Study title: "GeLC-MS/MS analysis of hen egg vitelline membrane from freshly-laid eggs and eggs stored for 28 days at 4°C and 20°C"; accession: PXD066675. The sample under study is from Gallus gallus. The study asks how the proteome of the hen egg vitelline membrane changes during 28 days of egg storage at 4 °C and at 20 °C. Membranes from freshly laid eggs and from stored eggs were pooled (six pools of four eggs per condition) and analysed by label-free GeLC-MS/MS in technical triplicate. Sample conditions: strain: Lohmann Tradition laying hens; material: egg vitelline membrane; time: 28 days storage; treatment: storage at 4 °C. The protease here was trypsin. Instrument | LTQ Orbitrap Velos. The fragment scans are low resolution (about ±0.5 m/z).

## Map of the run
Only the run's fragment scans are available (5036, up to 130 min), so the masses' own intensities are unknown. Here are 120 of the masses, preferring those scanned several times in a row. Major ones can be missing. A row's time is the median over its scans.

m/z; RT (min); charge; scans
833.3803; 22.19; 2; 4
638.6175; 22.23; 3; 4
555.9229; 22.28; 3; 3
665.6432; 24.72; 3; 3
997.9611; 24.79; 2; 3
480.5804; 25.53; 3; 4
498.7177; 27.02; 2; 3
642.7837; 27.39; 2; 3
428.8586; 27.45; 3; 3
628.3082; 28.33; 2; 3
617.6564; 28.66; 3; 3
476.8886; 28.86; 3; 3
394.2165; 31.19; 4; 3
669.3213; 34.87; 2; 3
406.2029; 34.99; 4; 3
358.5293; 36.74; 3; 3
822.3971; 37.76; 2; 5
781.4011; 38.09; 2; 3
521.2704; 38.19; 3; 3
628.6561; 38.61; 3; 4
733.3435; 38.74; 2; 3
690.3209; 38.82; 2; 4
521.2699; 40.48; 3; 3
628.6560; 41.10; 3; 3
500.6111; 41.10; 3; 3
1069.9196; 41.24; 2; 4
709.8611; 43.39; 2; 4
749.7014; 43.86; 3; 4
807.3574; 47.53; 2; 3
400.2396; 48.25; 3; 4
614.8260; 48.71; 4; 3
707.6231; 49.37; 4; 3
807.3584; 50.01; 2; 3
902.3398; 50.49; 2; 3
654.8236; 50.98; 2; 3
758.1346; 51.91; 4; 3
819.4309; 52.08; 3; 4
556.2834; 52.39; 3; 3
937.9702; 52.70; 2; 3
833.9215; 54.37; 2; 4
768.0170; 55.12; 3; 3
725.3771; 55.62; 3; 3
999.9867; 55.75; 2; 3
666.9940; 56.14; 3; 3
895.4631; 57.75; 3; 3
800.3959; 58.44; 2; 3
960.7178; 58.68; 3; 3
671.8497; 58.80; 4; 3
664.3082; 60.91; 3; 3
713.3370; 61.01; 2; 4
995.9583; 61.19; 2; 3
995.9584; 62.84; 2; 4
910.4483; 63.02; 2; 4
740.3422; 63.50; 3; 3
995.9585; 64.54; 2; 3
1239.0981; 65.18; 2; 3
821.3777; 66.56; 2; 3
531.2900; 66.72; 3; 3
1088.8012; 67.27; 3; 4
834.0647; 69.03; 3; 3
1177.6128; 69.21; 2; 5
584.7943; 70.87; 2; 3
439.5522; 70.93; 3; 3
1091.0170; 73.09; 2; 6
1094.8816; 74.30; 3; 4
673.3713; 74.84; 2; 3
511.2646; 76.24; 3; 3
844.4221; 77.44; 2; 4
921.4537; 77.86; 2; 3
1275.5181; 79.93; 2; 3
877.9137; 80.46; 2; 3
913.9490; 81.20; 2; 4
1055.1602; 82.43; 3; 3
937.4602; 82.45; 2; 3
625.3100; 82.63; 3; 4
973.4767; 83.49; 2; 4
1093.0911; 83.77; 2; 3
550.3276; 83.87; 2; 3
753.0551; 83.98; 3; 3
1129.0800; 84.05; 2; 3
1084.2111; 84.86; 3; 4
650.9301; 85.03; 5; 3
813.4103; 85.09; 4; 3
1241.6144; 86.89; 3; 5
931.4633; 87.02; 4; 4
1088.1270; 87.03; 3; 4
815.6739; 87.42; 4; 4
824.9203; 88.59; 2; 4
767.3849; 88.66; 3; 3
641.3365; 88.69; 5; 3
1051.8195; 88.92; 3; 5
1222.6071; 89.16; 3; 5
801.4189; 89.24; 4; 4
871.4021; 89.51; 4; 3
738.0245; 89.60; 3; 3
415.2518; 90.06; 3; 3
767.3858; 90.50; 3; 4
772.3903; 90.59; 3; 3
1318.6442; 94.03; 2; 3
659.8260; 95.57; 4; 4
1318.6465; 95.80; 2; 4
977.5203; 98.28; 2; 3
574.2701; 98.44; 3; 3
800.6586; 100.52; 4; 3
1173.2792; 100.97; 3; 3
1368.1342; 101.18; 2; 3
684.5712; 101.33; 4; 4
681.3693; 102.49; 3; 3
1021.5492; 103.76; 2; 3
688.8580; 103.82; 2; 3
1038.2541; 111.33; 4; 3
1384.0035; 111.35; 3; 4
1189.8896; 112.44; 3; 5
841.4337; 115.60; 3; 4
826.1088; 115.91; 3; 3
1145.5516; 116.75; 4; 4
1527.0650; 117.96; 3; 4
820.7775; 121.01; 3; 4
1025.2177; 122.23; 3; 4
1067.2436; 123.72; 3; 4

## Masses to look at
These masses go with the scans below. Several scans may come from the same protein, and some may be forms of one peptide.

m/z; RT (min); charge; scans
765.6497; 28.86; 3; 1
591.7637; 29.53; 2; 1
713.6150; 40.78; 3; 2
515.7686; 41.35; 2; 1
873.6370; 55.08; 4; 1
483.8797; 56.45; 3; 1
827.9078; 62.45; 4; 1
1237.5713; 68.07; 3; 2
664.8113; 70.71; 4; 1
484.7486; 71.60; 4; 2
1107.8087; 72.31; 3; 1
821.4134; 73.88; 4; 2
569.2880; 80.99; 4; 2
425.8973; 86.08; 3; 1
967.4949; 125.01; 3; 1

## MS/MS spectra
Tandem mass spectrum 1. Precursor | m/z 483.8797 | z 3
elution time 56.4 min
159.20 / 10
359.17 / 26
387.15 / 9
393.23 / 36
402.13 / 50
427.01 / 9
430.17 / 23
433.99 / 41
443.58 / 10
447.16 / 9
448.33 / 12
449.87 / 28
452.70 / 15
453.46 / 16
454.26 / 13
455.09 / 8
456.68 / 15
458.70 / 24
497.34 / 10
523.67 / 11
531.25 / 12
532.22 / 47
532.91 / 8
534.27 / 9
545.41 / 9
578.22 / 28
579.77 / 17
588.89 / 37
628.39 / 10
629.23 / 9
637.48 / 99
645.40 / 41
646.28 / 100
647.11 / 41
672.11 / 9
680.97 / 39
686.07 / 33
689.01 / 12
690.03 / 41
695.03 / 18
Rank 1: ASDLFLGSM[Oxidation]EPSR and an aluminium ion in place of three protons (+23.958 Da), position not fixed by the fragments (prob. 0.90)
Fragment matches: 159.20 [b_2], 359.17 [y_3], 387.15 [b_4], 402.13 [y_7^2+], 458.70 [y_8^2+], 532.22 [y_9^2+], 534.27 [b_5], 588.89 [y_10^2+], 646.28 [y_11^2+], 690.03 [y_12^2+]

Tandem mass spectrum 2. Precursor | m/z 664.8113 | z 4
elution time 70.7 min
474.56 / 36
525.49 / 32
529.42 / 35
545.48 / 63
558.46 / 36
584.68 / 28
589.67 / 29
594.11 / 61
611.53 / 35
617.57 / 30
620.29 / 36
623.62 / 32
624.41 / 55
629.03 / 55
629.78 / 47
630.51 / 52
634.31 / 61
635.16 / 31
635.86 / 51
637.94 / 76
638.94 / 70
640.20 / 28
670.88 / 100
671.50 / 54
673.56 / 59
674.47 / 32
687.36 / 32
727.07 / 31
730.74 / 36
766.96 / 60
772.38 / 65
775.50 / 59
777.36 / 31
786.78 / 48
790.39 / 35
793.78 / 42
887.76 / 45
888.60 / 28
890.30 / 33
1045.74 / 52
Rank 1: no peptide assigned

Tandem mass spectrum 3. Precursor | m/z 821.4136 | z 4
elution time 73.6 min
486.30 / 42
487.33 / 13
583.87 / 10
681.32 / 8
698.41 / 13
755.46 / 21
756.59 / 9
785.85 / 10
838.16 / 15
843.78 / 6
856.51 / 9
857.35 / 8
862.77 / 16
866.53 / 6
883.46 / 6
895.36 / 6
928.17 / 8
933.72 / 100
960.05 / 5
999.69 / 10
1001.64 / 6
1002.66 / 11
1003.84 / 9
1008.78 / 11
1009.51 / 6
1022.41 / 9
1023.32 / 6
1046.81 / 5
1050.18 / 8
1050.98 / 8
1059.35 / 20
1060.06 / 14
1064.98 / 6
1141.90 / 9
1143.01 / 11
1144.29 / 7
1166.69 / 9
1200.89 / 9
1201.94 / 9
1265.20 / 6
Rank 1: FAGDNRNLIYITC[Carbamidomethyl]HLKVTPADQGPDPQNK (prob. 0.90)
Fragment matches: 486.30 [y_4], 487.33 [y_4 isotope], 583.87 [y_11^2+], 698.41 [y_6], 755.46 [y_7], 756.59 [y_7 isotope], 862.77 [b_23^3+], 866.53 [y_8-NH3], 883.46 [y_8], 999.69 [b_17-H2O^2+], 1001.64 [b_9], 1008.78 [b_17^2+], 1022.41 [y_27^3+], 1050.18 [b_18-H2O^2+], 1059.35 [b_18^2+], 1060.06 [y_19^2+], 1141.90 [y_20^2+], 1143.01 [b_20^2+], 1166.69 [y_11], 1200.89 [b_21^2+]

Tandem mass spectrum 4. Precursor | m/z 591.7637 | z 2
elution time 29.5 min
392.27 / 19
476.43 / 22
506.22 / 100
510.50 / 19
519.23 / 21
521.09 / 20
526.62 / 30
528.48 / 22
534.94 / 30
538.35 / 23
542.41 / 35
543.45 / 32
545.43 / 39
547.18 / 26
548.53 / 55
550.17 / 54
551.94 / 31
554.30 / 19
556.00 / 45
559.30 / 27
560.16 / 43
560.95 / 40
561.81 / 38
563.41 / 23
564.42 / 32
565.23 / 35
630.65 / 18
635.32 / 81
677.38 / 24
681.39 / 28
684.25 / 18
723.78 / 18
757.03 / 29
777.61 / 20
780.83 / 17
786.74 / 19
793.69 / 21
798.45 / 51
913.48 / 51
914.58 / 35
Rank 1: VGIDYEGGGC[Carbamidomethyl]R (prob. 0.99)
Fragment matches: 392.27 [y_3], 506.22 [y_5], 542.41 [y_10^2+], 635.32 [y_6], 677.38 [b_6], 798.45 [y_7], 913.48 [y_8], 914.58 [y_8 isotope]

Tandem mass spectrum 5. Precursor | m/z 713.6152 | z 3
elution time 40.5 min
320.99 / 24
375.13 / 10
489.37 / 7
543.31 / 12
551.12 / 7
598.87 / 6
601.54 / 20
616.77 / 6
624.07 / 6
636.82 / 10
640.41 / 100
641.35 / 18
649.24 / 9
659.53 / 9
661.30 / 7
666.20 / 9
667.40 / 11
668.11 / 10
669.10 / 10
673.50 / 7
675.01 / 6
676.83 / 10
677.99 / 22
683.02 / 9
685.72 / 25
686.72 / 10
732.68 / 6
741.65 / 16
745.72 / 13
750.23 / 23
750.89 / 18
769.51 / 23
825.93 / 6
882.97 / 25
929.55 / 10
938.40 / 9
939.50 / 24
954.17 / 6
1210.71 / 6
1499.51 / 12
Rank 1: DVC[Carbamidomethyl]NC[Carbamidomethyl]C[Carbamidomethyl]ETGNC[Carbamidomethyl]EPPALSR (prob. 0.99)
Fragment matches: 320.99 [y_6^2+], 375.13 [b_3], 489.37 [b_4], 543.31 [y_5], 551.12 [y_10^2+], 601.54 [y_11^2+], 640.41 [y_6], 641.35 [y_6 isotope], 649.24 [b_5], 666.20 [y_12^2+], 676.83 [b_11-H2O^2+], 685.72 [b_11^2+], 745.72 [y_13^2+], 750.23 [b_12^2+], 769.51 [y_7], 825.93 [y_14^2+], 882.97 [b_15^2+ or y_15^2+], 929.55 [y_8], 938.40 [b_7], 939.50 [b_16^2+], 1499.51 [b_12]

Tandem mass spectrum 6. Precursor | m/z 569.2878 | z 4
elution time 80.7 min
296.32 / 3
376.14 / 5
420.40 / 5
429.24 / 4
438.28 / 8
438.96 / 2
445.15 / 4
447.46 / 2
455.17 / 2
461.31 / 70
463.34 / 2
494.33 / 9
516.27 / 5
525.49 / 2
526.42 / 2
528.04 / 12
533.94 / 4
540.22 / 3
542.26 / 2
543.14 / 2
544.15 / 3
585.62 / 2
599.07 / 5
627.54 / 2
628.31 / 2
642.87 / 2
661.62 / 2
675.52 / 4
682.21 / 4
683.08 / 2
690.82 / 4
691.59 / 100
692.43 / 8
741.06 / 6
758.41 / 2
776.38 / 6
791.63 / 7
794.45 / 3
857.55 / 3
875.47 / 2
Rank 1: no peptide assigned

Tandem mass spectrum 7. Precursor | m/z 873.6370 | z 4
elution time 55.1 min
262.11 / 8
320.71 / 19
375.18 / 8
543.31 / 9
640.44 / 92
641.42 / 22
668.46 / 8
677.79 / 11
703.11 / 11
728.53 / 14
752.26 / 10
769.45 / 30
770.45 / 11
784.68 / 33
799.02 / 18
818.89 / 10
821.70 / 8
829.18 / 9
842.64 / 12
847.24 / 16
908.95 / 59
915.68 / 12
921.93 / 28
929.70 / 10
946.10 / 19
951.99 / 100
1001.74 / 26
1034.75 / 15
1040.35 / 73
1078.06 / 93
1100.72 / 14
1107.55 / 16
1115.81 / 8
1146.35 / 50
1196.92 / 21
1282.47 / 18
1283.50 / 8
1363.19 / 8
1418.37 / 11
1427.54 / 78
Compared with scan 5, this peptide measures about 1352.70 Da heavier. The peaks in common include that scan's y_5, y_6, y_6^2+, y_7 and y_8.
Rank 1: ARNTWVPVEGSRDVC[Carbamidomethyl]NC[Carbamidomethyl]C[Carbamidomethyl]ETGNC[Carbamidomethyl]EPPALSR (prob. 0.90)
Fragment matches: 262.11 [y_2], 320.71 [y_6^2+], 375.18 [y_3], 543.31 [y_5], 640.44 [y_6], 641.42 [y_6 isotope], 668.46 [b_17^3+ or b_12-H2O^2+], 677.79 [b_12^2+], 728.53 [b_6], 769.45 [y_7], 770.45 [y_7 isotope], 784.68 [b_14^2+], 921.93 [b_16^2+], 929.70 [y_8], 1001.74 [b_17^2+], 1100.72 [y_10], 1146.35 [b_19^2+], 1196.92 [b_20^2+], 1282.47 [b_22^2+]

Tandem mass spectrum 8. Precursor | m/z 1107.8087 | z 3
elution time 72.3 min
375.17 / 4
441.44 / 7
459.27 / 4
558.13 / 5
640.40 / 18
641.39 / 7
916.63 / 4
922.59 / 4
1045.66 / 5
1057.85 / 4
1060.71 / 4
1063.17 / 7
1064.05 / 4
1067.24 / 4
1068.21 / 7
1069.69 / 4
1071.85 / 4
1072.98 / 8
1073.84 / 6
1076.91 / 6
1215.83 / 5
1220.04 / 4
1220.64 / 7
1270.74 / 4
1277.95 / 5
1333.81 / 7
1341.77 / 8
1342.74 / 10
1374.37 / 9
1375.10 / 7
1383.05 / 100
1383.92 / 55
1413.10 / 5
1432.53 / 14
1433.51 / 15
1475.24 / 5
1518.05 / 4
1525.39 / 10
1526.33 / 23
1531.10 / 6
Rank 1: [Carbamidomethyl]-NTWVPVEGSRDVC[Carbamidomethyl]NC[Carbamidomethyl]C[Carbamidomethyl]ETGNC[Carbamidomethyl]EPPALSR (prob. 0.40); else anything else (prob. 0.60)
Fragment matches: 375.17 [y_3], 459.27 [b_3], 558.13 [b_4], 640.40 [y_6], 641.39 [y_6 isotope], 1220.04 [y_21^2+], 1341.77 [b_22^2+], 1383.05 [y_24^2+], 1432.53 [y_25^2+], 1525.39 [y_26^2+]

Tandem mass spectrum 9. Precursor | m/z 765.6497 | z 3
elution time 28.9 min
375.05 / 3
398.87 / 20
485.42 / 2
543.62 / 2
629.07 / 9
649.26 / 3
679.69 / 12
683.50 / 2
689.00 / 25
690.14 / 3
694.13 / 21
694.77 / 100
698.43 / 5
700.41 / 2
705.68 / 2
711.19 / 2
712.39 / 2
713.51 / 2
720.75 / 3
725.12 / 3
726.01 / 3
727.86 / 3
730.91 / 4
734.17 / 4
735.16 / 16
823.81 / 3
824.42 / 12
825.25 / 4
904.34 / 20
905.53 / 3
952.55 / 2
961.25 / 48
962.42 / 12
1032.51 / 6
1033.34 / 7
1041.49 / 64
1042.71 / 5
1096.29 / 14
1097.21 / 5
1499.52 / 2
Compared with scan 5, the neutral mass is about 156.10 Da heavier. The peaks in common include scan 5's b_3, b_5 and b_12. Shifted by that mass, divided by the ion's charge: that scan's y_6^2+ to 398.87 (y_7^2+ here), y_10^2+ to 629.07 (y_11^2+ here), y_11^2+ to 679.69 (y_12^2+ here), y_13^2+ to 823.81 (y_14^2+ here), y_14^2+ to 904.34 (y_15^2+ here).
Rank 1: DVC[Carbamidomethyl]NC[Carbamidomethyl]C[Carbamidomethyl]ETGNC[Carbamidomethyl]EPPALSRR (prob. 0.90)
Fragment matches: 375.05 [b_3], 398.87 [y_7^2+], 629.07 [y_11^2+], 649.26 [b_5], 679.69 [y_12^2+], 694.77 [y_17^3+], 735.16 [y_13-H2O^2+ or y_13-NH3^2+], 823.81 [y_14^2+], 904.34 [y_15^2+], 961.25 [y_16^2+], 1096.29 [b_9], 1097.21 [b_9 isotope], 1499.52 [b_12]

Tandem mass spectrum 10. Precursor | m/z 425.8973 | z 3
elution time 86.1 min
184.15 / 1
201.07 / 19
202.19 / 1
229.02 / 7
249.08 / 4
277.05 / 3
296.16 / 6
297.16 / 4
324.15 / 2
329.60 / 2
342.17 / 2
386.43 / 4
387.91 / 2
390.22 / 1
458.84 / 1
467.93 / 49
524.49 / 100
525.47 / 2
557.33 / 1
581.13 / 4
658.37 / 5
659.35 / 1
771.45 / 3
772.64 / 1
Rank 1: N[Deamidated]LIYITC[Carbamidomethyl]HLK (prob. 0.98)
Fragment matches: 201.07 [a_2], 229.02 [b_2], 386.43 [y_6^2+], 387.91 [y_9^3+], 467.93 [y_7^2+], 524.49 [y_8^2+], 557.33 [y_4], 581.13 [y_9^2+], 658.37 [y_5], 659.35 [y_5 isotope], 771.45 [y_6], 772.64 [y_6 isotope]

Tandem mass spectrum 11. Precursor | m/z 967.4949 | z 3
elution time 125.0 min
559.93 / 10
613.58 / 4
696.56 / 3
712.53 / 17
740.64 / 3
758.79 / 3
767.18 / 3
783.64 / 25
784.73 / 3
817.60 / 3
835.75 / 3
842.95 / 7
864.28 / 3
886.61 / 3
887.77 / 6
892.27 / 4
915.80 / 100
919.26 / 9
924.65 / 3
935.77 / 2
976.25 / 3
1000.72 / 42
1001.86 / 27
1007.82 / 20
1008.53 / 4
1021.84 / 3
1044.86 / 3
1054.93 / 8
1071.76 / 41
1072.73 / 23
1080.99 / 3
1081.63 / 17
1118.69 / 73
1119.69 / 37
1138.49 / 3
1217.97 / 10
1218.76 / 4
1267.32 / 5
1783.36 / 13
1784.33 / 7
Rank 1: AALLEELFLAPVC[Carbamidomethyl]QQVPAWM[Oxidation]DDVLR (prob. 0.90)
Fragment matches: 559.93 [y_9^2+], 712.53 [a_7], 740.64 [b_7], 817.60 [y_13^2+], 887.77 [b_8], 892.27 [b_16^2+], 915.80 [y_15^2+], 976.25 [b_18^2+], 1000.72 [b_9], 1001.86 [b_9 isotope], 1007.82 [y_17^2+], 1021.84 [y_8], 1071.76 [b_10], 1072.73 [b_10 isotope], 1080.99 [y_18^2+], 1118.69 [y_9], 1119.69 [y_9 isotope], 1217.97 [y_10], 1783.36 [b_16], 1784.33 [b_16 isotope]

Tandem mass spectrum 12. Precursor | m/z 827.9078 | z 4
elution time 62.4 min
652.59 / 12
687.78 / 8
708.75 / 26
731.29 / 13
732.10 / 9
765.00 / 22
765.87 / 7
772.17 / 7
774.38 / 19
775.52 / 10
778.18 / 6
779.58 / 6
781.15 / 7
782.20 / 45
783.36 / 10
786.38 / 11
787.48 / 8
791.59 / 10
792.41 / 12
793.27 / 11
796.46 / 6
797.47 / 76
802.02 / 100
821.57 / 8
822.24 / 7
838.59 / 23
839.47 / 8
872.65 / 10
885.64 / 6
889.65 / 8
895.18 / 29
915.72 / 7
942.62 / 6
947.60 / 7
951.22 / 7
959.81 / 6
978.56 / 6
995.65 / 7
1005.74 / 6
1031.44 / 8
Rank 1: [Carbamidomethyl]-ADLHVDMGPDGNLQLLTSAC[Carbamidomethyl]RPTVQAQSTR (prob. 0.10); else ADLH[Carbamidomethyl]VDMGPDGNLQLLTSAC[Carbamidomethyl]RPTVQAQSTR (prob. 0.10); else ADLHVD[Carbamidomethyl]MGPDGNLQLLTSAC[Carbamidomethyl]RPTVQAQSTR (prob. 0.10); else AD[Carbamidomethyl]LHVDMGPDGNLQLLTSAC[Carbamidomethyl]RPTVQAQSTR (prob. 0.10); else anything else (prob. 0.60)
Fragment matches (top candidate): 652.59 [y_11^2+], 782.20 [y_14^2+], 838.59 [y_15^2+], 895.18 [y_16^2+]

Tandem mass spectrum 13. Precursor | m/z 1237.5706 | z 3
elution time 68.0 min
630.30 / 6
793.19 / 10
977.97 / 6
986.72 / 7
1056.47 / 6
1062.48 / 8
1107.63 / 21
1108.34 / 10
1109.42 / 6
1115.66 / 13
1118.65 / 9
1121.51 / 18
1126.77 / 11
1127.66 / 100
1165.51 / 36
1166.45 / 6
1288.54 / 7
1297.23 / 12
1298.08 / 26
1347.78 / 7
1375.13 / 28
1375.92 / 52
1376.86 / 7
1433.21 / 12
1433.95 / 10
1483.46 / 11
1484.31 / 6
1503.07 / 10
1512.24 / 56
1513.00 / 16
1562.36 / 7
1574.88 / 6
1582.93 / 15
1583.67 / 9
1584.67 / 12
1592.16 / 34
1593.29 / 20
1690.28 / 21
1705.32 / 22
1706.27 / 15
Rank 1: AFNPVC[Carbamidomethyl]GTDGVTYDNEC[Carbamidomethyl]LLC[Carbamidomethyl]AHKVEQGASVDKR (prob. 0.90)
Fragment matches: 793.19 [y_14^2+], 1107.63 [y_19^2+], 1118.65 [b_11], 1165.51 [y_20^2+], 1297.23 [y_22^2+], 1375.13 [y_24^2+], 1483.46 [y_26^2+], 1582.93 [y_28-H2O^2+], 1584.67 [y_14], 1592.16 [y_28^2+], 1690.28 [y_30^2+]

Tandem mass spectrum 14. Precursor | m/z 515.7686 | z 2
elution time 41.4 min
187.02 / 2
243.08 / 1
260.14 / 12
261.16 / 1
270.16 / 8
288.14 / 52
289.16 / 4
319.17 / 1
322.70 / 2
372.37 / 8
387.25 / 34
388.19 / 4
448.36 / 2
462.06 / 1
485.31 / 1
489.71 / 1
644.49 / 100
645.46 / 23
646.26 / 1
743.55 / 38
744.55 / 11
Rank 1: TWVPVEGSR (prob. 0.99)
Fragment matches: 260.14 [a_2], 270.16 [b_2-H2O], 288.14 [b_2], 372.37 [y_7^2+], 387.25 [b_3], 388.19 [b_3 isotope], 644.49 [y_6], 645.46 [y_6 isotope], 743.55 [y_7], 744.55 [y_7 isotope]

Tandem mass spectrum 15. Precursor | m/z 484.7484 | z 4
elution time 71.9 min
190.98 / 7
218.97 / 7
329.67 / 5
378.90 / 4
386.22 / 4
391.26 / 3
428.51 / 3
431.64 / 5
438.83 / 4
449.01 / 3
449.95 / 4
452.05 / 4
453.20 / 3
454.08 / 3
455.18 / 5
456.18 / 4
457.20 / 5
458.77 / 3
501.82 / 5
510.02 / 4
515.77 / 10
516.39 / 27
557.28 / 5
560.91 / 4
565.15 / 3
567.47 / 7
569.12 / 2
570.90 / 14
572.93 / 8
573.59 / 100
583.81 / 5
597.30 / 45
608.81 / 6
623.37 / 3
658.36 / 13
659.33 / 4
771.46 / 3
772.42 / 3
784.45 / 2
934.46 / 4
Relative to scan 10, this peptide measures about 660.29 Da heavier. Shared peaks include that scan's y_4, y_5 and y_6.
Rank 1: FAGDDRNLIYITC[Carbamidomethyl]HLK (prob. 0.90)
Fragment matches: 218.97 [b_2], 391.26 [b_4], 501.82 [b_9^2+], 515.77 [y_8-NH3^2+ or y_8-H2O^2+], 557.28 [y_4], 573.59 [y_14^3+], 597.30 [y_15^3+ or b_15^3+], 658.36 [y_5], 659.33 [y_5 isotope], 771.46 [y_6], 934.46 [y_7]

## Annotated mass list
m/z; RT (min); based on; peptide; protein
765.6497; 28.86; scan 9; DVC[Carbamidomethyl]NC[Carbamidomethyl]C[Carbamidomethyl]ETGNC[Carbamidomethyl]EPPALSRR; ZP3
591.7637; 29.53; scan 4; VGIDYEGGGC[Carbamidomethyl]R; PLOD1
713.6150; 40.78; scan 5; DVC[Carbamidomethyl]NC[Carbamidomethyl]C[Carbamidomethyl]ETGNC[Carbamidomethyl]EPPALSR; ZP3
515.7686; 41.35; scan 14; TWVPVEGSR; ZP3
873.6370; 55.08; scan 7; ARNTWVPVEGSRDVC[Carbamidomethyl]NC[Carbamidomethyl]C[Carbamidomethyl]ETGNC[Carbamidomethyl]EPPALSR; ZP3
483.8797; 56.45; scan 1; ASDLFLGSM[Oxidation]EPSR + an aluminium ion in place of three protons (+23.958 Da) (site open); OvoglobulinG2 type AA (I0J172)
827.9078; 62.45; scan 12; [Carbamidomethyl]-ADLHVDMGPDGNLQLLTSAC[Carbamidomethyl]RPTVQAQSTR (only a guess); OvoglobulinG2 type AA (I0J172), if the peptide is right
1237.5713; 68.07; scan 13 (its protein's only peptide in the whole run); AFNPVC[Carbamidomethyl]GTDGVTYDNEC[Carbamidomethyl]LLC[Carbamidomethyl]AHKVEQGASVDKR; Ovomucoid (P01005) (rests on one peptide)
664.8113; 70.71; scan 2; unknown; -
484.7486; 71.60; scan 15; FAGDDRNLIYITC[Carbamidomethyl]HLK; ZP3 (or a close relative)
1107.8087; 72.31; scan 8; [Carbamidomethyl]-NTWVPVEGSRDVC[Carbamidomethyl]NC[Carbamidomethyl]C[Carbamidomethyl]ETGNC[Carbamidomethyl]EPPALSR (only a guess); ZP3, if the peptide is right
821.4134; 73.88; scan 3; FAGDNRNLIYITC[Carbamidomethyl]HLKVTPADQGPDPQNK; ZP3
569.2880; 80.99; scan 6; unknown; -
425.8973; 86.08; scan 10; N[Deamidated]LIYITC[Carbamidomethyl]HLK; ZP3
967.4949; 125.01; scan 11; AALLEELFLAPVC[Carbamidomethyl]QQVPAWM[Oxidation]DDVLR; OvoglobulinG2 type AA (I0J172)

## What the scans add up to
- Scans 1 and 11: 2 peptides of OvoglobulinG2 type AA (G2, I0J172). These scans cover residues 52-64 and 377-401 of its 439 residues. Scan 12 may belong here too.
- Scans 3, 5, 7, 9, 10, 14 and 15: 7 peptides of Zona pellucida sperm-binding protein 3 (ZP3, P79762). These scans cover residues 283-311 and 318-348 of its 437 residues. 1 of the peptides could also come from a close relative. Scan 8 may belong here too.